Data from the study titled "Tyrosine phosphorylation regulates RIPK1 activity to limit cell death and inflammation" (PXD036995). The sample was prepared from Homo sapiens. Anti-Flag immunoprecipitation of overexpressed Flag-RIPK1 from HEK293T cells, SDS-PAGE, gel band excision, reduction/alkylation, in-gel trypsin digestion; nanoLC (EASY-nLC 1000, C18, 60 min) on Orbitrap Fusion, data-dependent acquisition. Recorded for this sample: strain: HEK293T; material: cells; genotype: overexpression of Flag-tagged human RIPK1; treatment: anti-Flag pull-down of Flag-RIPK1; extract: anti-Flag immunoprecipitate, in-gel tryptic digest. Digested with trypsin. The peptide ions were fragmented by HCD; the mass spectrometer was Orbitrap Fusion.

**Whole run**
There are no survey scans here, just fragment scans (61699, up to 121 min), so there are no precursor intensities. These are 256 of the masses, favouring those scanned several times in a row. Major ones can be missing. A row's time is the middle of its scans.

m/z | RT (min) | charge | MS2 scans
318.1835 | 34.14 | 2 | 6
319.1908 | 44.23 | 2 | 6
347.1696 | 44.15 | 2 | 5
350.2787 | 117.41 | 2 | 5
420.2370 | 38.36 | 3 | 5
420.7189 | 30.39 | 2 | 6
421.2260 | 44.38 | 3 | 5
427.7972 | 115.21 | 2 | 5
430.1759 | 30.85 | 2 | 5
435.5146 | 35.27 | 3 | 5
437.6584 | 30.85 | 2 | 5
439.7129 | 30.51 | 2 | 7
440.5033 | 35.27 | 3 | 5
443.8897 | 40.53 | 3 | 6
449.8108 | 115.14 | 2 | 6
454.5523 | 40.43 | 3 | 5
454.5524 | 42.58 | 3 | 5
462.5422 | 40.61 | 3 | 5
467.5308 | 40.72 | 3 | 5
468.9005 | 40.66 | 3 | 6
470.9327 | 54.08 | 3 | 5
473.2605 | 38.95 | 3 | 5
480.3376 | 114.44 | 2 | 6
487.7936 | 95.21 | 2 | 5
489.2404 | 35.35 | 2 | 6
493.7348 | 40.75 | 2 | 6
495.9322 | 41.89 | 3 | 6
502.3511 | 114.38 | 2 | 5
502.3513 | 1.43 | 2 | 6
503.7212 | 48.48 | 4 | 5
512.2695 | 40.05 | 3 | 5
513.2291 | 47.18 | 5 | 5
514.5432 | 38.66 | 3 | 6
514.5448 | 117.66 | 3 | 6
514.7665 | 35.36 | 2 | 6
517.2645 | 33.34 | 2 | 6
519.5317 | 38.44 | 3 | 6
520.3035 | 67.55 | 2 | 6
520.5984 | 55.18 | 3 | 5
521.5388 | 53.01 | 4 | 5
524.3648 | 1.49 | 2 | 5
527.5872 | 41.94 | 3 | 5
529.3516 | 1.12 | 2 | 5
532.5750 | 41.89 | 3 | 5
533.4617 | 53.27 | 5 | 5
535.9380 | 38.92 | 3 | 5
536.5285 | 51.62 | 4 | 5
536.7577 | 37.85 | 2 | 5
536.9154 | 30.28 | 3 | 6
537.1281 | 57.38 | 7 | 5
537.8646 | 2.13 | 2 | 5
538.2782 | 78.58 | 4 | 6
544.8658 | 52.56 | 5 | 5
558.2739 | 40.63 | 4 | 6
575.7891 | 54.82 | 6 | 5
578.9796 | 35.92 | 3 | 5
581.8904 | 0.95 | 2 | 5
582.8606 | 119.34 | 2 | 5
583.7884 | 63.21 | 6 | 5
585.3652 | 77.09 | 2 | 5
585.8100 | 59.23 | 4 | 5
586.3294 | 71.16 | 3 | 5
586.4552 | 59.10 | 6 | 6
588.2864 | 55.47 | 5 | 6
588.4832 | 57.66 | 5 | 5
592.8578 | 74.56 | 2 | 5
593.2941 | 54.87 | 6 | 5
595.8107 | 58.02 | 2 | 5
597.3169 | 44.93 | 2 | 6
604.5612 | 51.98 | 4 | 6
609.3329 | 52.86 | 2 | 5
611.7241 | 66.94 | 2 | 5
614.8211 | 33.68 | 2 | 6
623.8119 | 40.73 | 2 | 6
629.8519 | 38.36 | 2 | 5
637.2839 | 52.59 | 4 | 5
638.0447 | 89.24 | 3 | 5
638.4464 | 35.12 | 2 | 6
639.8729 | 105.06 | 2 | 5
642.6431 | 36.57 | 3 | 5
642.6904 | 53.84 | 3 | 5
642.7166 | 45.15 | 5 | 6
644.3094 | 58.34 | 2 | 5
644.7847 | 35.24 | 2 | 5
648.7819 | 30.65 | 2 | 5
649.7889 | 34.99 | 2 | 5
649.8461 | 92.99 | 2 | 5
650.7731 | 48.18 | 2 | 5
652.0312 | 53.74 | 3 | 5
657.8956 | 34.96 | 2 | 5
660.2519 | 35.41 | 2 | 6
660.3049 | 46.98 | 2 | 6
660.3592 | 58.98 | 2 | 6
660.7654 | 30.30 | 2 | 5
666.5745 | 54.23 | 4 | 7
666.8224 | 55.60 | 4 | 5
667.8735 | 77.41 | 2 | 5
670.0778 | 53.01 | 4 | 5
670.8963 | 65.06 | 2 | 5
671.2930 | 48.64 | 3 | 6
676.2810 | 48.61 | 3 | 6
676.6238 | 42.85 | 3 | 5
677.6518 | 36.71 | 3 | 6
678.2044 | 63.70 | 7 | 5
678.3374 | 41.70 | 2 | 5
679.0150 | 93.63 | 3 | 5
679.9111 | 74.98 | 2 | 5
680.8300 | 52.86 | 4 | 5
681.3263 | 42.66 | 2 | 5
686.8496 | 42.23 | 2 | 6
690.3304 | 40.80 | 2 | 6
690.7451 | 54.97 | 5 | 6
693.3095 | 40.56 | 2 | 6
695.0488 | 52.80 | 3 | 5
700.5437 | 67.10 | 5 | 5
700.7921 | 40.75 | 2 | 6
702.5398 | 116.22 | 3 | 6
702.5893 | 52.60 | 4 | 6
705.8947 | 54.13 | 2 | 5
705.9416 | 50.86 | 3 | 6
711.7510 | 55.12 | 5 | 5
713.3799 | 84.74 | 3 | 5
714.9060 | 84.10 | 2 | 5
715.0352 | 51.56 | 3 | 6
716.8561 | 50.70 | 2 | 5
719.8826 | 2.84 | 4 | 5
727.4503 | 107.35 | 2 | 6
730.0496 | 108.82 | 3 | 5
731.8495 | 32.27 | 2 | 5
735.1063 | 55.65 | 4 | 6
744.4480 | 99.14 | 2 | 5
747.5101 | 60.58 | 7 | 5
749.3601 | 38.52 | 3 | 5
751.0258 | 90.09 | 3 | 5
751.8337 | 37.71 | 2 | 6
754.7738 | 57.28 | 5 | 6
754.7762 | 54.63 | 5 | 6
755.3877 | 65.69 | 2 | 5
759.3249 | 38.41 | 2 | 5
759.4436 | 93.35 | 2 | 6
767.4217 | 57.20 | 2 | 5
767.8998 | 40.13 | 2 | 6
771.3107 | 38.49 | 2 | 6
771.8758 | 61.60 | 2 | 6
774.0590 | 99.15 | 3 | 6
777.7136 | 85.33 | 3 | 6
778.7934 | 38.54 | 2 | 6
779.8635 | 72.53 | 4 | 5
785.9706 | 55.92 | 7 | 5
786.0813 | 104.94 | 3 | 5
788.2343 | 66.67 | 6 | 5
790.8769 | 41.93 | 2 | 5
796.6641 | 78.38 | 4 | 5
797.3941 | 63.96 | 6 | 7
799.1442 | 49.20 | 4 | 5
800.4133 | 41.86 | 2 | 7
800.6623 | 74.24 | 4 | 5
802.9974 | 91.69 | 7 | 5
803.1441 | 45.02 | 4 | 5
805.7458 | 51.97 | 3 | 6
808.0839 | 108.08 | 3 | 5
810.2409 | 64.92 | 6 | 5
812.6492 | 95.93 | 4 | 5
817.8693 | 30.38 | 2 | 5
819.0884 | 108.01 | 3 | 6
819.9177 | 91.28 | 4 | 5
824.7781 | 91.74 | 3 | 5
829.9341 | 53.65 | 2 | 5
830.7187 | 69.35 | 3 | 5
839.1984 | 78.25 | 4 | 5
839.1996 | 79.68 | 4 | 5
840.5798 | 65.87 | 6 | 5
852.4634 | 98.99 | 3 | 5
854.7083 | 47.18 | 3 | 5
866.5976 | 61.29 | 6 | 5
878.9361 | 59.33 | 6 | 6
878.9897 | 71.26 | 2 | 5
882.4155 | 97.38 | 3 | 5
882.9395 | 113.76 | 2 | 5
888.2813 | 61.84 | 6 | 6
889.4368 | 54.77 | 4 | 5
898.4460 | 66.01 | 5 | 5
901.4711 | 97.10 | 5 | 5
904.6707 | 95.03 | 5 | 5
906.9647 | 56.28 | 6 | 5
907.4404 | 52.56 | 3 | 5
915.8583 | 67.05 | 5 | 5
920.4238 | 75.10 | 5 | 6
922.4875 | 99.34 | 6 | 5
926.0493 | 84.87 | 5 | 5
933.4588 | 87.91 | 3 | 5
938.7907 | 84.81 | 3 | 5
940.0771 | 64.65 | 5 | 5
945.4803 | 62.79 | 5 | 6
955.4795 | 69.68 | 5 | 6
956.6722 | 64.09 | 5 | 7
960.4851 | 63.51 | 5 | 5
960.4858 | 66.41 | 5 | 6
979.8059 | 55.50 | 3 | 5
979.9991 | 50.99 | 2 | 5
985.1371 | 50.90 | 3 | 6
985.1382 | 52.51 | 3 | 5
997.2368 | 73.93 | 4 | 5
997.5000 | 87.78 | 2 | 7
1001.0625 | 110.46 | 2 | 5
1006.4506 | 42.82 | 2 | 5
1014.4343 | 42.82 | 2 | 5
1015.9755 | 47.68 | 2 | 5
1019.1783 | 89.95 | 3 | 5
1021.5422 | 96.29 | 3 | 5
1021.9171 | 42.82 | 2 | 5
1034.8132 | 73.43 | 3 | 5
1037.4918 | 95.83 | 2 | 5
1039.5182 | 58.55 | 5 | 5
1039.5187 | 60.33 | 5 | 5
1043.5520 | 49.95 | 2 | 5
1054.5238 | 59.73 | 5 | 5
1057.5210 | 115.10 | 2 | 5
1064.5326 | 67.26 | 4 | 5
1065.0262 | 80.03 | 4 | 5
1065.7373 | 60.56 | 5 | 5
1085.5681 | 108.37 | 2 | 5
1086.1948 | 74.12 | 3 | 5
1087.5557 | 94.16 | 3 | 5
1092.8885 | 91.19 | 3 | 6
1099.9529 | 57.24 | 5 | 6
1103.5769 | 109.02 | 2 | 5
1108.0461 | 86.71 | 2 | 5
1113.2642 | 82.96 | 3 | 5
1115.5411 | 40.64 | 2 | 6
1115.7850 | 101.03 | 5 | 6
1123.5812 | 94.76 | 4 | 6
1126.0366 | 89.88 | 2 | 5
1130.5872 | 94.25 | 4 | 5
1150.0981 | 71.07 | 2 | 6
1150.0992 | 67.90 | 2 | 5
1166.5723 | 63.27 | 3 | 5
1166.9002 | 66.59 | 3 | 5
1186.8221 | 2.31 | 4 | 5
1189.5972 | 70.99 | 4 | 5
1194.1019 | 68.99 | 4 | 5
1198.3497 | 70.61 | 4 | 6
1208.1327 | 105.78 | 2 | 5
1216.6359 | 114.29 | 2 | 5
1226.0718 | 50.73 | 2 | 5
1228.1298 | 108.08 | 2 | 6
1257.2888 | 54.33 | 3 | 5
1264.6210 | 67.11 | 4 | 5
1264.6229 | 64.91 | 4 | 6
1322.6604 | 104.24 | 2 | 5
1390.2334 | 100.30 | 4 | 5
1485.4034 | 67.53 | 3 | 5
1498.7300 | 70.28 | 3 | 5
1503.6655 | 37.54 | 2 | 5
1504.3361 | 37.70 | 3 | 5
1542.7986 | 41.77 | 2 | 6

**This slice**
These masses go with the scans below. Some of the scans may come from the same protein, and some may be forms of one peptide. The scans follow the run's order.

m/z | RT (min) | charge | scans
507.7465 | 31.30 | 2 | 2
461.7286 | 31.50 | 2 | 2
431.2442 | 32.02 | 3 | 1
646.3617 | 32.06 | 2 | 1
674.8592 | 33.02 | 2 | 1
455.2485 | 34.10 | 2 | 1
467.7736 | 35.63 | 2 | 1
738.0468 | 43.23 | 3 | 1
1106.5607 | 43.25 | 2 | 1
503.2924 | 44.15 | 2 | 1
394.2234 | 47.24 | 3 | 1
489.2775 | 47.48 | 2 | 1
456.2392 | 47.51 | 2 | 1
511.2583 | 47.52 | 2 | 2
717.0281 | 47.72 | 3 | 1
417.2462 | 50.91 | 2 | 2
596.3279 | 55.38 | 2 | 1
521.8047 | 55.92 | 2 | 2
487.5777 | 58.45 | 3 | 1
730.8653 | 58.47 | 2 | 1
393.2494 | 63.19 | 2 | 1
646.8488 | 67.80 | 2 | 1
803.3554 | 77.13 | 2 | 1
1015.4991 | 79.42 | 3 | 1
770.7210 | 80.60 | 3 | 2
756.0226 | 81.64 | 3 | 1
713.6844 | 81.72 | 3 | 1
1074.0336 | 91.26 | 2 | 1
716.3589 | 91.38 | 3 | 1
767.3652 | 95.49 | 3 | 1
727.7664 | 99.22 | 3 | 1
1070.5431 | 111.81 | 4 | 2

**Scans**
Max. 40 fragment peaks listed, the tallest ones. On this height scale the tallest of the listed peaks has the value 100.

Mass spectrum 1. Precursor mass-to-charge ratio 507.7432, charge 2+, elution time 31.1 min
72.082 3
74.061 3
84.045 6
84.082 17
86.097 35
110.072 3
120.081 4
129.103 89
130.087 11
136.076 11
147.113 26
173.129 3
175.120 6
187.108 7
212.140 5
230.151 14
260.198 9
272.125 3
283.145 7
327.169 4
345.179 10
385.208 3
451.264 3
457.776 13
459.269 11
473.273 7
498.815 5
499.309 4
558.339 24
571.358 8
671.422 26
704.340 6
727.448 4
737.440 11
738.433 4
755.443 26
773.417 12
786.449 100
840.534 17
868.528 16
Best hit: YFAC[+57.0215]PQTK (probable, 90%)
From: Terminal uridylyltransferase 4 (TUT4, Q5TAX3)
Fragment matches: y1-H2O (129.10), y1 (147.11), imm(K-NH3) (84.08), y2-H2O (230.15), y1-NH3 (130.09), imm(Y) (136.08), a2 (283.15), y4 (473.27), y6 (704.34), imm(Q-NH3) (84.05), imm(F) (120.08), imm(T) (74.06)
Likely co-fragmented peptide: TKDIVNGLR, 2+, precursor 508.30. Ions: y1 (175.12), b3 (345.18), y4 (459.27), y5 (558.34), y6 (671.42), y7 (786.45)

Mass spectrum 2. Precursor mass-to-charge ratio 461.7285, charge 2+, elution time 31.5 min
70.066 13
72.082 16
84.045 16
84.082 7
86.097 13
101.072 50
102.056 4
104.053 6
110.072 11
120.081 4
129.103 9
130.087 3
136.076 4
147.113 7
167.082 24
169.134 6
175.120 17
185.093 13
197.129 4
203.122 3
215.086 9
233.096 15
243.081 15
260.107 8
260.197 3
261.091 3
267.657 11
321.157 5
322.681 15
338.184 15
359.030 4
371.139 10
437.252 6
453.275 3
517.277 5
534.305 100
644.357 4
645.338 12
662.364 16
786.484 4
Best hit: EMQPVYR (confident, 99%)
From: Xyloside xylosyltransferase 1 (XXYLT1, Q8NBI6)
Fragment matches: y4 (534.31), imm(Q) (101.07), y1 (175.12), imm(V) (72.08), y5 (662.36), imm(E-H2O) (84.05), b2-H2O (243.08), a2 (233.10), y2 (338.18), imm(P) (70.07), y5-NH3 (645.34), y4^2 (267.66), b3-H2O (371.14), internal-MQ (260.11), y3 (437.25), imm(M) (104.05), internal-PV-CO (169.13), y4-NH3 (517.28), y2-NH3 (321.16), imm(Y) (136.08), a1 (102.06), internal-PV (197.13), b2 (261.09)

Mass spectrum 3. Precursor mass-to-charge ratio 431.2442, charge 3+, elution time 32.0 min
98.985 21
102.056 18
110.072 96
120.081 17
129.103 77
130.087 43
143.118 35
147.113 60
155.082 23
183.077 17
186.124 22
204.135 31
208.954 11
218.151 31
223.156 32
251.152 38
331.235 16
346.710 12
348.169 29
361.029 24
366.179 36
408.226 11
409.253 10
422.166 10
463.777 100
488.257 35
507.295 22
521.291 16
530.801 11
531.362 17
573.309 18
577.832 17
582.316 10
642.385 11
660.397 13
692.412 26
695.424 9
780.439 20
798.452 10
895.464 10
Best hit: HLDPIRENLGK (confident, 99%)
From: Receptor-interacting serine/threonine-protein kinase 1 (RIPK1, Q13546)
Fragment matches: y8^2 (463.78), imm(H) (110.07), y1-H2O (129.10), y1 (147.11), y1-NH3 (130.09), b2 (251.15), b3 (366.18), b8^2 (488.26), a2 (223.16), y2 (204.14), b3-H2O (348.17), y2-H2O (186.12), imm(E) (102.06), b10^2 (573.31), y10^2 (577.83), y9^2 (521.29)

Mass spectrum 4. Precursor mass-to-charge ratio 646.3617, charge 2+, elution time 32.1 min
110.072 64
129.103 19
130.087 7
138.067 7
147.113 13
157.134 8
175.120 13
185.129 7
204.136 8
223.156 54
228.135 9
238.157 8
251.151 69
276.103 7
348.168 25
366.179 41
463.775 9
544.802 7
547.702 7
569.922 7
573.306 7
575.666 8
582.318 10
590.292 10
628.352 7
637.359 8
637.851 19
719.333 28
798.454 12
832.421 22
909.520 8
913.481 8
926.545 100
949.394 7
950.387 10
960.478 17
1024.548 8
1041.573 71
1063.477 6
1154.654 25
The same neutral mass as scan 3, at another charge and at about the same time. Recurring here: scan 3's b2, b3, b10^2, y1, y2 and y8^2.
Best hit: HLDPIRENLGK (confident, 99%)
From: Receptor-interacting serine/threonine-protein kinase 1 (RIPK1, Q13546)
Fragment matches: y8 (926.55), y9 (1041.57), b2 (251.15), imm(H) (110.07), a2 (223.16), b3 (366.18), b3-H2O (348.17), y10 (1154.65), y1-H2O (129.10), precursor-NH3^2 (637.85), y1 (147.11), internal-NL (228.14), y8^2 (463.78), y2 (204.14), precursor-H2O^2 (637.36), y8-NH3 (909.52), y9-NH3 (1024.55), b9^2 (544.80), b10^2 (573.31), y1-NH3 (130.09)

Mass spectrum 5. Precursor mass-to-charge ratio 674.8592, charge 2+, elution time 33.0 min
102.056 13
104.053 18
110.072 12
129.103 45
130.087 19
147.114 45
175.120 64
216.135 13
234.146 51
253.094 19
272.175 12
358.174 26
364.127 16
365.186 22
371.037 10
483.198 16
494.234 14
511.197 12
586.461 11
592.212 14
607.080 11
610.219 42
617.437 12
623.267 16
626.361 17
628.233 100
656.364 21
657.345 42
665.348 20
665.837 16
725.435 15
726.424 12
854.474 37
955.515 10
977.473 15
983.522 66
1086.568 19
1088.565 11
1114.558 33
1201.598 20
Best hit: VRQEIVEEMSK as its M+1 isotope (confident, 99%)
From: Terminal uridylyltransferase 4 (TUT4, Q5TAX3)
Fragment matches: b8 (983.52), y2 (234.15), y1-H2O (129.10), y1 (147.11), b7 (854.47), b9 (1114.56), y3 (365.19), precursor-H2O^2 (665.35), b10 (1201.60), a9 (1086.57), y1-NH3 (130.09), imm(M) (104.05), b5 (626.36), precursor-NH3^2 (665.84), y5 (623.27), b6 (725.44), y4 (494.23), y2-H2O (216.14), imm(E) (102.06)

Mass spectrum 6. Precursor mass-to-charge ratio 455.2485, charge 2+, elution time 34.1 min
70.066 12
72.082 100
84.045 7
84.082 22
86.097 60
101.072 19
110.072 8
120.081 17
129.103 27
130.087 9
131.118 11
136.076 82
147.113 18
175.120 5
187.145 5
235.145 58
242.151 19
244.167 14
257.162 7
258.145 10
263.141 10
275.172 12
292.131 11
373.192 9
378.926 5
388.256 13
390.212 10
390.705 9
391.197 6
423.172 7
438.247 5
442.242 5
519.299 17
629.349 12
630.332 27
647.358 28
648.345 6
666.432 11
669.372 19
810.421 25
Best hit: VYQMLQK (confident, 99%)
From: Receptor-interacting serine/threonine-protein kinase 1 (RIPK1, Q13546)
Fragment matches: imm(V) (72.08), imm(Y) (136.08), imm(L/I) (86.10), a2 (235.15), y5 (647.36), y1-H2O (129.10), y5-NH3 (630.33), y6 (810.42), imm(K-NH3) (84.08), internal-LQ (242.15), imm(Q) (101.07), y1 (147.11), y4 (519.30), y3 (388.26), y2 (275.17), internal-YQ (292.13), y2-NH3 (258.15), b2 (263.14), b3-H2O (373.19), y1-NH3 (130.09), y2-H2O (257.16), imm(Q-NH3) (84.05), internal-YQM (423.17), b3 (391.20)

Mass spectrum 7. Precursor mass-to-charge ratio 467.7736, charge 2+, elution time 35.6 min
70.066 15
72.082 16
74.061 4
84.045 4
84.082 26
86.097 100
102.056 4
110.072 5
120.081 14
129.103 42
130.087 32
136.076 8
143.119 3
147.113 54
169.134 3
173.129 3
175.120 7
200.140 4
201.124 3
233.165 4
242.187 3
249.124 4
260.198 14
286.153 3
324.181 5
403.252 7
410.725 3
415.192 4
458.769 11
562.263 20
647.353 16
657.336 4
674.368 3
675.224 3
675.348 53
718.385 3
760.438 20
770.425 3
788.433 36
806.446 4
Best hit: EREFLLK (confident, 98%)
From: Gamma-taxilin (TXLNG, Q9NUQ3) (or a close relative)
Fragment matches: imm(L/I) (86.10), y1 (147.11), b5 (675.35), y1-H2O (129.10), b6 (788.43), y1-NH3 (130.09), imm(K-NH3) (84.08), b4 (562.26), a6 (760.44), a5 (647.35), imm(F) (120.08), y2 (260.20), precursor-H2O^2 (458.77), y6^2 (403.25), b5-H2O (657.34), imm(E-H2O) (84.05), a1 (102.06), b3 (415.19), b2 (286.15), b6-H2O (770.43), y2-H2O (242.19)

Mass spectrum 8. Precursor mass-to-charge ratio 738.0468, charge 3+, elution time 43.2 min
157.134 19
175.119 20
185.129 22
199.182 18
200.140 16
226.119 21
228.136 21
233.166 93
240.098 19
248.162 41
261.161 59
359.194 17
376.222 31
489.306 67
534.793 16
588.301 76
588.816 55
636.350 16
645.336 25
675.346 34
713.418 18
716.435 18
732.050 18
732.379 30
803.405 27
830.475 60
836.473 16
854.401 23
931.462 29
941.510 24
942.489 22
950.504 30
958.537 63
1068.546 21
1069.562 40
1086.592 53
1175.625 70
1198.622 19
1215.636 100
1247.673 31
Best hit: NLVNAQQVAGSAQQQGDQSIR (probable, 90%)
From: Terminal uridylyltransferase 4 (TUT4, Q5TAX3)
Fragment matches: y6 (675.35), precursor-NH3^3 (732.38), y8 (931.46), y7 (803.41), b2 (228.14), y1 (175.12), precursor-H2O^3 (732.05), a2 (200.14)
Likely co-fragmented peptide: FLEQQNQVLQTK, 2+, precursor 738.40. Ions: y2 (248.16), b2 (261.16), y3 (376.22), y4 (489.31), y6 (716.44), y7 (830.48), y8 (958.54), y9 (1086.59), y10 (1215.64)

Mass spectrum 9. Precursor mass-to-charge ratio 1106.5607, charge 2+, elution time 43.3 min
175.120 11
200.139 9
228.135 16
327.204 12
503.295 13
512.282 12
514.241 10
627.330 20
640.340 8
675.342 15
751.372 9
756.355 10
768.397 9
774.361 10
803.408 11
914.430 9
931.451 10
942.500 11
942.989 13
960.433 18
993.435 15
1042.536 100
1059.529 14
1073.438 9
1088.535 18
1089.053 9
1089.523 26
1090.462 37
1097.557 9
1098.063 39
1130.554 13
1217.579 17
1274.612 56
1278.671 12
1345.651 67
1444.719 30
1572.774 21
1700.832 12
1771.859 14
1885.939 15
Same neutral mass as scan 8, at another charge and at about the same time. Recurring here: that scan's b2, y1, y6, y7 and y8.
Best hit: NLVNAQQVAGSAQQQGDQSIR (confident, 99%)
From: Terminal uridylyltransferase 4 (TUT4, Q5TAX3)
Fragment matches: y13 (1345.65), y12 (1274.61), precursor-NH3^2 (1098.06), y14 (1444.72), y15 (1572.77), y11 (1217.58), b2 (228.14), y18 (1885.94), y6 (675.34), y9 (1059.53), y17 (1771.86), y10 (1130.55), y4 (503.30), b3 (327.20), y16 (1700.83), b5 (512.28), y1 (175.12), y7 (803.41), y8 (931.45), b7-NH3 (751.37), y8-NH3 (914.43), precursor-H2O^2 (1097.56), a2 (200.14), b7 (768.40), b6 (640.34)

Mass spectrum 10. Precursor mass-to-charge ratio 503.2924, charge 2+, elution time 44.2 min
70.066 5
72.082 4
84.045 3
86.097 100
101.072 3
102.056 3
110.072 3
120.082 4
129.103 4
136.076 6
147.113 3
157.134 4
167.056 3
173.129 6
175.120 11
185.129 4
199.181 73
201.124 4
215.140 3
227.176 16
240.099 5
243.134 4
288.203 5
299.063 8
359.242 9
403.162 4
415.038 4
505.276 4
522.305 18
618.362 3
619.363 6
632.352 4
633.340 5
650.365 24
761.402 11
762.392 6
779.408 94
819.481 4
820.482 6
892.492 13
Best hit: LIEQYALR (confident, 99%)
From: Gamma-taxilin (TXLNG, Q9NUQ3)
Fragment matches: imm(L/I) (86.10), y6 (779.41), a2 (199.18), y5 (650.37), y4 (522.31), b2 (227.18), y7 (892.49), y6-H2O (761.40), y1 (175.12), y3 (359.24), imm(Y) (136.08), y5-NH3 (633.34), y2 (288.20), internal-AL (185.13), y4-NH3 (505.28), internal-AL-CO (157.13), internal-IE (243.13), internal-IE-CO (215.14), imm(E) (102.06), imm(Q) (101.07), imm(E-H2O) (84.05)

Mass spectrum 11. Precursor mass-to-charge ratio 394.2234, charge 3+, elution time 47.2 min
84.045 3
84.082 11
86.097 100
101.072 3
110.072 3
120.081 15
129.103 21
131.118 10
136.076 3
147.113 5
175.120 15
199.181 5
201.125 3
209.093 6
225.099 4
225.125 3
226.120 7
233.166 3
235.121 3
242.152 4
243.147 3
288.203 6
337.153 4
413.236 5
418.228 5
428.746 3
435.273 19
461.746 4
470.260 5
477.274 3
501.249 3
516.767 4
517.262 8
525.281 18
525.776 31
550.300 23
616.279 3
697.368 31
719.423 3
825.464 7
Best hit: LQNKFDFLR (confident, 99%)
From: DCN1-like protein 5 (DCUN1D5, Q9BTE7)
Fragment matches: imm(L/I) (86.10), y5 (697.37), y8-NH3^2 (525.78), y4 (550.30), y3 (435.27), y8-H2O^2 (525.28), imm(F) (120.08), y1 (175.12), imm(K-NH3) (84.08), y6 (825.46), y2 (288.20), y6^2 (413.24), y7^2 (470.26), y7-NH3^2 (461.75), b2 (242.15), internal-NK (243.15), imm(Q-NH3) (84.05), imm(Q) (101.07), b2-NH3 (225.13)

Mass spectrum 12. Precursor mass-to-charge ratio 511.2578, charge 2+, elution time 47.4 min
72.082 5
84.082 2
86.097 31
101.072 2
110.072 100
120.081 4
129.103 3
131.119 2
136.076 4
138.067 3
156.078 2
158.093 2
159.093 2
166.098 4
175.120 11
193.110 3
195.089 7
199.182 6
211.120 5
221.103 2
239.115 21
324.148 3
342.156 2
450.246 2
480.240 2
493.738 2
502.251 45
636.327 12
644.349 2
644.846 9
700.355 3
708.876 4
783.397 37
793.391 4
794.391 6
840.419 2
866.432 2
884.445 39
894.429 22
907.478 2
Best hit: HTFWQFR (confident, 99%)
From: Xyloside xylosyltransferase 1 (XXYLT1, Q8NBI6)
Fragment matches: imm(H) (110.07), precursor-H2O^2 (502.25), y6 (884.45), y5 (783.40), b2 (239.12), y4 (636.33), y1 (175.12), a2 (211.12), imm(F) (120.08), imm(W) (159.09), y3 (450.25), y1-NH3 (158.09), y6-H2O (866.43), imm(Q) (101.07), b2-H2O (221.10)

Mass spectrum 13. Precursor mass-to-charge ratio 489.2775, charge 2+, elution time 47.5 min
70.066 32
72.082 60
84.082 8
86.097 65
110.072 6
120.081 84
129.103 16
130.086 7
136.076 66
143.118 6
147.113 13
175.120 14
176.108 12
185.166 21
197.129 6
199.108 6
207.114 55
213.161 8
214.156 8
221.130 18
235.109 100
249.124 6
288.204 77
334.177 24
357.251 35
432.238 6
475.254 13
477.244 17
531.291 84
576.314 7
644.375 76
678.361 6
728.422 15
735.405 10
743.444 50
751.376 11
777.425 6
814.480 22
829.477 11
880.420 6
Best hit: YAVIGADLR (confident, 99%)
From: Leucine carboxyl methyltransferase 1 (LCMT1, Q9UIC8)
Fragment matches: b2 (235.11), y5 (531.29), y2 (288.20), y6 (644.38), imm(Y) (136.08), imm(L/I) (86.10), imm(V) (72.08), a2 (207.11), y7 (743.44), b3 (334.18), y8 (814.48), internal-VI-CO (185.17), y1 (175.12), internal-VI (213.16)

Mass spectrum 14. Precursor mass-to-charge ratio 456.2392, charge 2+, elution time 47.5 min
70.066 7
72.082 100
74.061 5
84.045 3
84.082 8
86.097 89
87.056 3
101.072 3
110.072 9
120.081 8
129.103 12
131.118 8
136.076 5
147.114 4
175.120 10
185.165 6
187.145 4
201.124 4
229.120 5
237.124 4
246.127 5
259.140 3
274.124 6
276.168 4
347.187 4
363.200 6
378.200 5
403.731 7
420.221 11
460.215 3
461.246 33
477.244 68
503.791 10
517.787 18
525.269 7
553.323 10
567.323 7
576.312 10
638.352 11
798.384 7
Best hit: LC[+57.0215]LFGSSK (confident, 99%)
From: Terminal uridylyltransferase 4 (TUT4, Q5TAX3)
Fragment matches: imm(L/I) (86.10), y1-H2O (129.10), y6 (638.35), imm(F) (120.08), imm(K-NH3) (84.08), y7 (798.38), y5 (525.27), b2 (274.12), y4 (378.20), a2 (246.13), y1 (147.11)

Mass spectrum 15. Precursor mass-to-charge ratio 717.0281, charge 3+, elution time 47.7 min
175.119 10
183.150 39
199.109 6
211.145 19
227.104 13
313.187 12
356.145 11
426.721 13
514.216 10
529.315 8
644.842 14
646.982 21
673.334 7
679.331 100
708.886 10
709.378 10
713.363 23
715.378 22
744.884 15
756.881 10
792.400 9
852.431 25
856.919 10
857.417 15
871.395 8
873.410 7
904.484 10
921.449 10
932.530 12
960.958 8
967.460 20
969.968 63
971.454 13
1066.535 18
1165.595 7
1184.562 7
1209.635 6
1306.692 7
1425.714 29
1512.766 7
Best hit: LPPEEASPYVVDHGESGPLR (confident, 99%)
From: Protein transport protein Sec24C (SEC24C, P53992)
Fragment matches: y19^3 (679.33), y18^2 (969.97), a2 (183.15), y13 (1425.71), y8 (852.43), y13^2 (713.36), y7 (715.38), y18^3 (646.98), y9 (967.46), b2 (211.15), y10 (1066.54), y16^2 13C (857.42), internal-PE (227.10), y8^2 (426.72), internal-PEE (356.15), y17^2 (921.45), y16^2 (856.92), internal-PEEAS (514.22), y1 (175.12), y14^2 (756.88), y15^2 (792.40), y18-H2O^2 (960.96), y5 (529.32), y14 (1512.77), y11 (1165.60), internal-PE-CO (199.11)

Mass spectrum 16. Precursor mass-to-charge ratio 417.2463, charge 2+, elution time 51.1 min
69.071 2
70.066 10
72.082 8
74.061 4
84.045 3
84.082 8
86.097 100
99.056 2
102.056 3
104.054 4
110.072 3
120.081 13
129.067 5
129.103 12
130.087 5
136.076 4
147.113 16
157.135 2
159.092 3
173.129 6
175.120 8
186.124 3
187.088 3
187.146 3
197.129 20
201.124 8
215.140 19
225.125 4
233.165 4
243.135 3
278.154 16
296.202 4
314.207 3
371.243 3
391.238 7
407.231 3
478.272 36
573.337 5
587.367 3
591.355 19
Best hit: EIISLMK (confident, 98%)
From: Receptor-interacting serine/threonine-protein kinase 1 (RIPK1, Q13546)
Fragment matches: imm(L/I) (86.10), y4 (478.27), a2 (215.14), y5 (591.36), y2 (278.15), y1 (147.11), y1-H2O (129.10), imm(K-NH3) (84.08), internal-IS (201.12), y3 (391.24), internal-IS-CO (173.13), y1-NH3 (130.09), imm(M) (104.05), b2-H2O (225.13), internal-IIS (314.21), imm(E-H2O) (84.05), b2 (243.14), a1 (102.06)

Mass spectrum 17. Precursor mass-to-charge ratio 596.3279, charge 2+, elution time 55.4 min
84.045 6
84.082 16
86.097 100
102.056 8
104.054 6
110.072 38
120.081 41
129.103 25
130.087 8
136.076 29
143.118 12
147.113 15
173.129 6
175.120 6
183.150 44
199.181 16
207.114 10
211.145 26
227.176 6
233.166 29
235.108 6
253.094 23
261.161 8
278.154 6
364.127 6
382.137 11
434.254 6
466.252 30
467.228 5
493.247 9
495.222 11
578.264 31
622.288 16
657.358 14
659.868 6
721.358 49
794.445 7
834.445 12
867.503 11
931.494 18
Best hit: LFPIVEAM[+15.9949]QK (confident, 99%)
From: Xyloside xylosyltransferase 1 (XXYLT1, Q8NBI6)
Fragment matches: imm(L/I) (86.10), y6 (721.36), internal-PI-CO (183.15), imm(F) (120.08), y8^2 (466.25), a2 (233.17), internal-PI (211.15), y1-H2O (129.10), y8 (931.49), imm(K-NH3) (84.08), y5 (622.29), y1 (147.11), y6-CH4SO (657.36), y7 (834.45), y8-CH4SO (867.50), y4 (493.25), b2 (261.16), y1-NH3 (130.09), imm(E) (102.06), imm(M) (104.05), imm(E-H2O) (84.05), y8-CH4SO^2 (434.25)

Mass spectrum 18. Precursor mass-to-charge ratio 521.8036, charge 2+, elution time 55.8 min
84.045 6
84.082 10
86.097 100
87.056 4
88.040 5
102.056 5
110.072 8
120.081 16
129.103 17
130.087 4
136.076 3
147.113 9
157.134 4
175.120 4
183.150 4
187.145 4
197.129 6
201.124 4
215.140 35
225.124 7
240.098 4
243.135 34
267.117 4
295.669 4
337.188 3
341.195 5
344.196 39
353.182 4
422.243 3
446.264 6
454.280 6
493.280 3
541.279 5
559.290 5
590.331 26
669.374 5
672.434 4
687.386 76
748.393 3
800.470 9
Best hit: ELLPPAAGFK (confident, 99%)
From: Xyloside xylosyltransferase 1 (XXYLT1, Q8NBI6)
Fragment matches: imm(L/I) (86.10), y7 (687.39), y7^2 (344.20), a2 (215.14), b2 (243.14), y6 (590.33), y1-H2O (129.10), imm(F) (120.08), imm(K-NH3) (84.08), y8 (800.47), y1 (147.11), b2-H2O (225.12), imm(E-H2O) (84.05), a1 (102.06), internal-PPAAGF (541.28), y6^2 (295.67), y1-NH3 (130.09), y5 (493.28), internal-PPAA (337.19), y4 (422.24)

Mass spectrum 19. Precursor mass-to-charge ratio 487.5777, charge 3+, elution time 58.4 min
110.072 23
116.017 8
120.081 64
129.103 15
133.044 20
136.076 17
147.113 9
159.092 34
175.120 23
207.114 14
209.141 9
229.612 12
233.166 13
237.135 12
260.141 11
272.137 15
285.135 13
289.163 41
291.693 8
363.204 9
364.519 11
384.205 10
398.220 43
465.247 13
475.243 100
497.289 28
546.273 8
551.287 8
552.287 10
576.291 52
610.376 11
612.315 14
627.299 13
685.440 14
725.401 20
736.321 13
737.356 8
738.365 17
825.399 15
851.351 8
Best hit: LFHVLDC[+57.0215]TWNR (confident, 99%)
From: Xyloside xylosyltransferase 1 (XXYLT1, Q8NBI6)
Fragment matches: y3 (475.24), imm(F) (120.08), y4 (576.29), b3 (398.22), y2 (289.16), imm(W) (159.09), b4 (497.29), imm(H) (110.07), y1 (175.12), b6 (725.40), imm(C(cam)) (133.04), y2-NH3 (272.14), internal-FH (285.14), y5 (736.32), a2 (233.17), internal-HVLD (465.25), internal-HV (237.14), y3-NH3^2 (229.61), b5 (610.38), internal-FHV (384.21), b6^2 (363.20), internal-HV-CO (209.14), y6 (851.35)

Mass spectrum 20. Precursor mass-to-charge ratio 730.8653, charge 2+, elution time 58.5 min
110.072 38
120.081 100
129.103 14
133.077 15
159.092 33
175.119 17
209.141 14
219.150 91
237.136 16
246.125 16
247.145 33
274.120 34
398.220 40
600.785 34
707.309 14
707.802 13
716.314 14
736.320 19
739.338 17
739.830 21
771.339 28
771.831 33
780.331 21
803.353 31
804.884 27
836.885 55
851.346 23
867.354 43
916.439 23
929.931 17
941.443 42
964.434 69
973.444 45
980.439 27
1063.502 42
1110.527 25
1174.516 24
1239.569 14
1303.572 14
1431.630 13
Same neutral mass as scan 19, in a different charge state and at about the same time. The peaks in common include scan 19's b3, y1, y5 and y6.
Best hit: LFHVLDC[+57.0215]TWNR (confident, 99%)
From: Xyloside xylosyltransferase 1 (XXYLT1, Q8NBI6)
Fragment matches: imm(F) (120.08), y7 (964.43), y8 (1063.50), b3 (398.22), imm(H) (110.07), y9^2 (600.79), imm(W) (159.09), y6 (851.35), y5 (736.32), y1 (175.12)
Likely co-fragmented peptide: VFSWLQQEGHLSEEEM[+15.9949]AR, 3+, precursor 731.34. Ions: b2 (247.15), y7 (867.35), y8 (980.44), y10 (1174.52), y12 (1431.63)

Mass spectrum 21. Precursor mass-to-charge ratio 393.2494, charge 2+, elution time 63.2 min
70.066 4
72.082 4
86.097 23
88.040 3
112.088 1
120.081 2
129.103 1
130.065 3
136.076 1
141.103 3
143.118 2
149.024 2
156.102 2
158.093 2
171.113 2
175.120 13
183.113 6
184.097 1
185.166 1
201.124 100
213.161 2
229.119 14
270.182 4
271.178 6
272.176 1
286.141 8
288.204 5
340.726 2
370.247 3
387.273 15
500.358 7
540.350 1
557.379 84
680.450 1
Best hit: DLGLVLR (confident, 99%)
From: Terminal uridylyltransferase 4 (TUT4, Q5TAX3)
Fragment matches: a2 (201.12), y5 (557.38), imm(L/I) (86.10), y3 (387.27), b2 (229.12), y1 (175.12), b3 (286.14), y4 (500.36), y2-NH3 (271.18), y2 (288.20), imm(V) (72.08), internal-GLV (270.18), a1 (88.04), y3-NH3 (370.25), internal-LG-CO (143.12), internal-LG (171.11), y1-NH3 (158.09), internal-LV (213.16), y5-NH3 (540.35), imm(R-NH3) (112.09), internal-LV-CO (185.17)

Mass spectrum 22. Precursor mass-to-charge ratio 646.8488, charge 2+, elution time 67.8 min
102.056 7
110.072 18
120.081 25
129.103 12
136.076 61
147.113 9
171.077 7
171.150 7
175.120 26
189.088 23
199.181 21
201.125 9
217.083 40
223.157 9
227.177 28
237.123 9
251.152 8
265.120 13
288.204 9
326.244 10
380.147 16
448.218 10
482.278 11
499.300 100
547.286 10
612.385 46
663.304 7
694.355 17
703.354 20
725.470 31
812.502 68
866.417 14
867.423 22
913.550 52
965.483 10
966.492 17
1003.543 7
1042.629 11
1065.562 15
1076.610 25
Best hit: SEYTSLIPNLR (confident, 99%)
From: Low-density lipoprotein receptor (LDLR, P01130)
Fragment matches: y4 (499.30), y7 (812.50), imm(Y) (136.08), y8 (913.55), y5 (612.39), b2 (217.08), y6 (725.47), internal-LI (227.18), y1 (175.12), y9 (1076.61), a2 (189.09), internal-LI-CO (199.18), b3 (380.15), internal-YT (265.12), y4-NH3 (482.28), internal-YT-CO (237.12), y2 (288.20), internal-SL (201.13), b6-H2O (663.30), imm(E) (102.06)

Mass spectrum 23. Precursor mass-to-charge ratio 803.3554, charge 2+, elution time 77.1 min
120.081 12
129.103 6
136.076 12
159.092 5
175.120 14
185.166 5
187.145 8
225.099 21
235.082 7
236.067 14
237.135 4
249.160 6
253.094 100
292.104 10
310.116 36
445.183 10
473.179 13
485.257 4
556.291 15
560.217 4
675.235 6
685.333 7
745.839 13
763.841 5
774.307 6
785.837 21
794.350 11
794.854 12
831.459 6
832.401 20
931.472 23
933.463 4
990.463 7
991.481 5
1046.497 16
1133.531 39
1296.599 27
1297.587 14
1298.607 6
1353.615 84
Best hit: DHGYSDVFEAYFR (confident, 99%)
From: Xyloside xylosyltransferase 1 (XXYLT1, Q8NBI6)
Fragment matches: b2 (253.09), y11 (1353.62), y9 (1133.53), b3 (310.12), y10 (1296.60), y7 (931.47), a2 (225.10), y6 (832.40), y8 (1046.50), y4 (556.29), y1 (175.12), y12^2 (745.84), b4 (473.18), imm(F) (120.08), imm(Y) (136.08), precursor-H2O^2 13C (794.85), precursor-H2O^2 (794.35), a4 (445.18), b3-H2O (292.10), b2-H2O (235.08), y5 (685.33), b6 (675.24), b7 (774.31), y3 (485.26), b5 (560.22)

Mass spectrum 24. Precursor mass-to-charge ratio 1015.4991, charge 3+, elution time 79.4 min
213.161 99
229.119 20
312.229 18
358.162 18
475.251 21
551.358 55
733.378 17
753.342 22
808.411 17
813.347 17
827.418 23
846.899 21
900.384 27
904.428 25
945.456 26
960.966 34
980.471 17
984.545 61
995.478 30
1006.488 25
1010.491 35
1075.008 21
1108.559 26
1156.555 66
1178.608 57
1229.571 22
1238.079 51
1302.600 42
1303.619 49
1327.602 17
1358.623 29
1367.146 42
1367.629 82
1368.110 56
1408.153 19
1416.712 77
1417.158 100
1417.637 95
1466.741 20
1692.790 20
Best hit: LVVEEYYEVLDHC[+57.0215]SSILNKYDDNVK (confident, 99%)
From: AH receptor-interacting protein (AIP, O00170)
Fragment matches: b2 (213.16), y19^2 (1156.56), y20^2 (1238.08), y22^2 (1367.15), y21^2 (1302.60), y17^2 (1010.49), y16^2 (960.97), y8 (995.48), y22-NH3^2 (1358.62), y9 (1108.56), y15^2 (904.43), y20-NH3^2 (1229.57), y6 (753.34), y18^2 (1075.01), y14^2 (846.90), y4 (475.25), y14 (1692.79), internal-VE (229.12), y23-NH3^2 (1408.15), internal-VEE (358.16), b3 (312.23), b6 (733.38)

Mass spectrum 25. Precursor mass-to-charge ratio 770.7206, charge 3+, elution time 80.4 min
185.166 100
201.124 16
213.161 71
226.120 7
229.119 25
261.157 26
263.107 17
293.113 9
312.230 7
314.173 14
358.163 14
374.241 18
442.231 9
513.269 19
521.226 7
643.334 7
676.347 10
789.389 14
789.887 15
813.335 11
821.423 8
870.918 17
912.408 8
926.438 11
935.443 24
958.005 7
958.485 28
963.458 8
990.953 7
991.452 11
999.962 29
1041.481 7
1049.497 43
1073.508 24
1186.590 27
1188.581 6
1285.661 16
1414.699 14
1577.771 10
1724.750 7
Against scan 24, this peptide measures about 734.34 Da lighter. The peaks in common include scan 24's b2 and b3. Shifted by that mass, divided by the ion's charge: scan 24's y17^2 to 643.33 (y11^2 here), y19^2 to 789.39 (y13^2 here), y20^2 to 870.92 (y14^2 here), y21^2 to 935.44 (y15^2 here), y22^2 to 999.96 (y16^2 here).
Best hit: LVVEEYYEVLDHC[+57.0215]SSILNK (confident, 99%)
From: AH receptor-interacting protein (AIP, O00170)
Fragment matches: a2 (185.17), b2 (213.16), y17^2 (1049.50), y16^2 (999.96), y8 (958.49), y10 (1186.59), y2 (261.16), internal-VE (229.12), y9 (1073.51), y15^2 (935.44), y3 (374.24), y14^2 (870.92), y11 (1285.66), internal-SI (201.12), y13^2 13C (789.89), internal-VEE (358.16), y13^2 (789.39), y12 (1414.70), y15-H2O^2 (926.44), y16-NH3^2 (991.45), y13 (1577.77), internal-EY (293.11), y7 (821.42), b15^2 (912.41), internal-VEEY (521.23), y11^2 (643.33), y16-H2O^2 (990.95), b3 (312.23)

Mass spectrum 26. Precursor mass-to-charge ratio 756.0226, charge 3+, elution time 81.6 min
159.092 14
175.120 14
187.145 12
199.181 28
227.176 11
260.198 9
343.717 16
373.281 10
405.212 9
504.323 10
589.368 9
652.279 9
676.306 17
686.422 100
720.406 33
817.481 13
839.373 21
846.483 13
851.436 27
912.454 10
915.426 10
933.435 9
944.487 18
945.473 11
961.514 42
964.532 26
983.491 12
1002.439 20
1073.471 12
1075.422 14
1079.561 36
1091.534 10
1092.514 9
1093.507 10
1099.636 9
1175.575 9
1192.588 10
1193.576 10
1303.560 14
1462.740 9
Best hit: YTLQYTYPYAYYMESGPR (probable, 90%)
From: E3 ubiquitin-protein ligase ARIH2 (ARIH2, O95376)
Fragment matches: y7 (839.37), y8 (1002.44), y6 (676.31), y1 (175.12), y9 (1073.47), b7-H2O (915.43), b7 (933.44)

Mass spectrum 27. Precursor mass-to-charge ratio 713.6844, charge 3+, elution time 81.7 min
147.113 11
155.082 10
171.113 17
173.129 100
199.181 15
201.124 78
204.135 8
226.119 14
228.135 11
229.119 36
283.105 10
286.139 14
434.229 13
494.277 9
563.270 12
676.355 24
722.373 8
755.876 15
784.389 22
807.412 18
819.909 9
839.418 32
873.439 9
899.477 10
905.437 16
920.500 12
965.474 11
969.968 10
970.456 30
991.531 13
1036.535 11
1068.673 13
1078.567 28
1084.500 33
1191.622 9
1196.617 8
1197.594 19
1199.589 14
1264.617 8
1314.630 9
Best hit: SLEGGGAGPVDYHLLM[+15.9949]MFTK (possible, 55%) or SLEGGGAGPVDYHLLMM[+15.9949]FTK (possible, 45%)
The peaks do not settle the modification site.
From: Xyloside xylosyltransferase 1 (XXYLT1, Q8NBI6)
Fragment matches (top candidate): a2 (173.13), b2 (201.12), y15-H2O^2 (839.42), y13^2 (784.39), b10-H2O (807.41), y17^2 (905.44), y12^2 (755.88), y9 (1199.59), internal-AGP (226.12), y8 (1036.54), y1 (147.11), y7 (899.48), y18^2 (969.97), internal-GP (155.08), y10 (1314.63), y14^2 (819.91), y17-CH4SO^2 (873.44)

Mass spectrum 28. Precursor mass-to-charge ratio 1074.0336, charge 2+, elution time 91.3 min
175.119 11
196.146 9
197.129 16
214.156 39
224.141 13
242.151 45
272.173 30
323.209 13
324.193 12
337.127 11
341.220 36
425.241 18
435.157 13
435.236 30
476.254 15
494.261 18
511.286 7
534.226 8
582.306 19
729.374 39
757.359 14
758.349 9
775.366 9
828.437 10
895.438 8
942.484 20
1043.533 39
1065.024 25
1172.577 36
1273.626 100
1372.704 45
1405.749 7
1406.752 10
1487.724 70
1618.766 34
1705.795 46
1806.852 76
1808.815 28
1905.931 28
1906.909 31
Best hit: QLVTSMDVTETNVFFYPR (confident, 99%)
From: Protein transport protein Sec24C (SEC24C, P53992)
Fragment matches: y10 (1273.63), y15 (1806.85), y12 (1487.72), y14 (1705.80), y11 (1372.70), b2 (242.15), a2 (214.16), y8 (1043.53), y5 (729.37), b3 (341.22), y9 (1172.58), y13 (1618.77), y3 (435.24), y2 (272.17), precursor-H2O^2 (1065.02), y7 (942.48), y4 (582.31), b4-NH3 (425.24), b7-H2O (757.36), b2-H2O (224.14), internal-TSMD (435.16), b3-H2O (323.21), b3-NH3 (324.19), y1 (175.12), y6 (828.44), b7 (775.37), b5-H2O (511.29)

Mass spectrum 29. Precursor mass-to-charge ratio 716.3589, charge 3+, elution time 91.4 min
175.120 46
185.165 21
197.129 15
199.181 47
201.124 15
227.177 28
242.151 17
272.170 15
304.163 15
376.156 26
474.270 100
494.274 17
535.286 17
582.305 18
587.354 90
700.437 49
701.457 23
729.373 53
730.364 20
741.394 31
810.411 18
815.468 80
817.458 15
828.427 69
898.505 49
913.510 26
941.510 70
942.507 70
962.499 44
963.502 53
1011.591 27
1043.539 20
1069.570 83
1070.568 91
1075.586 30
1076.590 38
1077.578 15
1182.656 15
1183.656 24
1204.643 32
Same neutral mass as scan 28, in a different charge state and at about the same time. The peaks in common include that scan's b2, y1, y2, y4, y5 and y8.
Best hit: QLVTSMDVTETNVFFYPR (probable, 90%)
From: Protein transport protein Sec24C (SEC24C, P53992)
Fragment matches: y5 (729.37), y1 (175.12), y8 (1043.54), y4 (582.31), b2 (242.15), y2 (272.17)

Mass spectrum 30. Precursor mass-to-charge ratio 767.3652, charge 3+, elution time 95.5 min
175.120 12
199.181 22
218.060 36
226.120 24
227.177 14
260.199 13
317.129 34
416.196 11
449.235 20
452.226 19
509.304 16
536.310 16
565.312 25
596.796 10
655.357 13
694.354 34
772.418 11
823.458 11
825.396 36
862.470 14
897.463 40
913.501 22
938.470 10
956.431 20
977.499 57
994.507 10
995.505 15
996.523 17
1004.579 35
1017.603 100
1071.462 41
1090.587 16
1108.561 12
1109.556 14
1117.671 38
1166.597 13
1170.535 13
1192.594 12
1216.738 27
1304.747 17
Best hit: LLSNGWETASAVDMMELYNR (probable, 90%)
From: Leucine carboxyl methyltransferase 1 (LCMT1, Q9UIC8)
Fragment matches: y8 (1071.46), y6 (825.40), y5 (694.35), y4 (565.31), a2 (199.18), y7 (956.43), y3 (452.23), b2 (227.18), y9 (1170.54), y1 (175.12)
Likely co-fragmented peptide: GC[+57.0215]VVLNQLLFELK, 2+, precursor 766.93. Ions: b2 (218.06), y2 (260.20), b3 (317.13), b4 (416.20), y4 (536.31), y8 (1004.58), y9 (1117.67), y10 (1216.74)

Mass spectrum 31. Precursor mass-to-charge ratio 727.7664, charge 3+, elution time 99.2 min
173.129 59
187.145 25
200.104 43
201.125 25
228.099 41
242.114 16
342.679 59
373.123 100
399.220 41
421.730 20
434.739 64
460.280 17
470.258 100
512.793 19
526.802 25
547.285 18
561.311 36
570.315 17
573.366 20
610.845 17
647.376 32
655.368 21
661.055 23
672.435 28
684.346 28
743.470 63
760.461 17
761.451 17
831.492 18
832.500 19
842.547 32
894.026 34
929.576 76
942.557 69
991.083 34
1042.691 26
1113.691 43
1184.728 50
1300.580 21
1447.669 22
Best hit: SLPPPSPAHLAALSVAVIELAK (confident, 99%)
From: Terminal uridylyltransferase 4 (TUT4, Q5TAX3)
Fragment matches: y9 (929.58), y19^2 (942.56), y7 (743.47), a2 (173.13), y12 (1184.73), y11 (1113.69), b6-H2O (561.31), y18^2 (894.03), y20^2 (991.08), y8 (842.55), y6 (672.44), b2 (201.13), y20^3 (661.06), y5 (573.37), b12^2 (570.32), y4 (460.28)

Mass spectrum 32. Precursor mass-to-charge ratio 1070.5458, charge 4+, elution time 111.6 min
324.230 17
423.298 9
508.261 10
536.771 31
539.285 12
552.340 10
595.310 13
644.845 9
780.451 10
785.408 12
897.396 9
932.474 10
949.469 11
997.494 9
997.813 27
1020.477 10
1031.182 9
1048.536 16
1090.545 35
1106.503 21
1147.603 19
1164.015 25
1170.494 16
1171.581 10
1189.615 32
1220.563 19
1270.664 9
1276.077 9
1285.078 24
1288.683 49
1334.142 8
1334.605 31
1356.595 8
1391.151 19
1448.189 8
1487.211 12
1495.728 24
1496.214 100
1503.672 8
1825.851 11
Best hit: unidentified

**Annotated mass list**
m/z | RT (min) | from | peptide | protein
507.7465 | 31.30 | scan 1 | YFAC[+57.0215]PQTK | TUT4
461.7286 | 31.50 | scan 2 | EMQPVYR | XXYLT1
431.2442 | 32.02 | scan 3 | HLDPIRENLGK | RIPK1
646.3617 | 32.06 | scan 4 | HLDPIRENLGK | RIPK1
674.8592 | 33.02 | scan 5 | VRQEIVEEMSK as its M+1 isotope | TUT4
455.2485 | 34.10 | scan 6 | VYQMLQK | RIPK1
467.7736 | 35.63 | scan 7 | EREFLLK | TXLNG (or a close relative)
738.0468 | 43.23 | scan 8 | NLVNAQQVAGSAQQQGDQSIR | TUT4
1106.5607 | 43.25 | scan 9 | NLVNAQQVAGSAQQQGDQSIR | TUT4
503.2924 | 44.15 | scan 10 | LIEQYALR | TXLNG
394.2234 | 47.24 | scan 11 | LQNKFDFLR | DCUN1D5
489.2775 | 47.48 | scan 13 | YAVIGADLR | LCMT1
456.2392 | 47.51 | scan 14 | LC[+57.0215]LFGSSK | TUT4
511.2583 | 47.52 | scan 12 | HTFWQFR | XXYLT1
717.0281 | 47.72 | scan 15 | LPPEEASPYVVDHGESGPLR | SEC24C
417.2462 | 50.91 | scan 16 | EIISLMK | RIPK1
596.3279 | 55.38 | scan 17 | LFPIVEAM[+15.9949]QK | XXYLT1
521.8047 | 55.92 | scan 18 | ELLPPAAGFK | XXYLT1
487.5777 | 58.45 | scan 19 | LFHVLDC[+57.0215]TWNR | XXYLT1
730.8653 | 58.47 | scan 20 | LFHVLDC[+57.0215]TWNR | XXYLT1
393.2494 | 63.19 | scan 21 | DLGLVLR | TUT4
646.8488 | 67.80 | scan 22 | SEYTSLIPNLR | LDLR
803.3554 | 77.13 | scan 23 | DHGYSDVFEAYFR | XXYLT1
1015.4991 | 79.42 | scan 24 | LVVEEYYEVLDHC[+57.0215]SSILNKYDDNVK | AIP
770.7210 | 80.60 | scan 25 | LVVEEYYEVLDHC[+57.0215]SSILNK | AIP
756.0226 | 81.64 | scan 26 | YTLQYTYPYAYYMESGPR | ARIH2
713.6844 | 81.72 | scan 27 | SLEGGGAGPVDYHLLM[+15.9949]MFTK (site uncertain) | XXYLT1
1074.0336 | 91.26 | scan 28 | QLVTSMDVTETNVFFYPR | SEC24C
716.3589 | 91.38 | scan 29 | QLVTSMDVTETNVFFYPR | SEC24C
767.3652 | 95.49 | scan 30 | LLSNGWETASAVDMMELYNR | LCMT1
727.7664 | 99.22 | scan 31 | SLPPPSPAHLAALSVAVIELAK | TUT4
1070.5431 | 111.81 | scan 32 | unassigned | -

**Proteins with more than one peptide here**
- Scans 1, 5, 8, 9, 14, 21 and 31: 6 peptides of Terminal uridylyltransferase 4 (TUT4, Q5TAX3). These scans cover residues 85-91, 343-364, 375-385, 706-713, 993-1000 and 1393-1413 of its 1644 residues.
- Scans 2, 12, 17, 18, 19, 20, 23 and 27: 7 peptides of Xyloside xylosyltransferase 1 (XXYLT1, Q8NBI6). These scans cover residues 88-107, 157-166, 181-190, 256-269, 344-354 and 362-374 of its 393 residues.
- Scans 3, 4, 6 and 16: 3 peptides of Receptor-interacting serine/threonine-protein kinase 1 (RIPK1, Q13546). These scans cover residues 259-265, 586-596 and 628-634 of its 671 residues.
- Scans 7 and 10: 2 peptides of Gamma-taxilin (TXLNG, Q9NUQ3). These scans cover residues 279-286 and 325-331 of its 528 residues. 1 of the peptides could also come from a close relative.
- Scans 13 and 30: 2 peptides of Leucine carboxyl methyltransferase 1 (LCMT1, Q9UIC8). These scans cover residues 165-173 and 268-287 of its 334 residues.
- Scans 15, 28 and 29: 2 peptides of Protein transport protein Sec24C (SEC24C, P53992). These scans cover residues 405-424 and 933-950 of its 1094 residues.
- Scans 24 and 25: 2 peptides of AH receptor-interacting protein (AIP, O00170). These scans cover residues 242-266 of its 330 residues.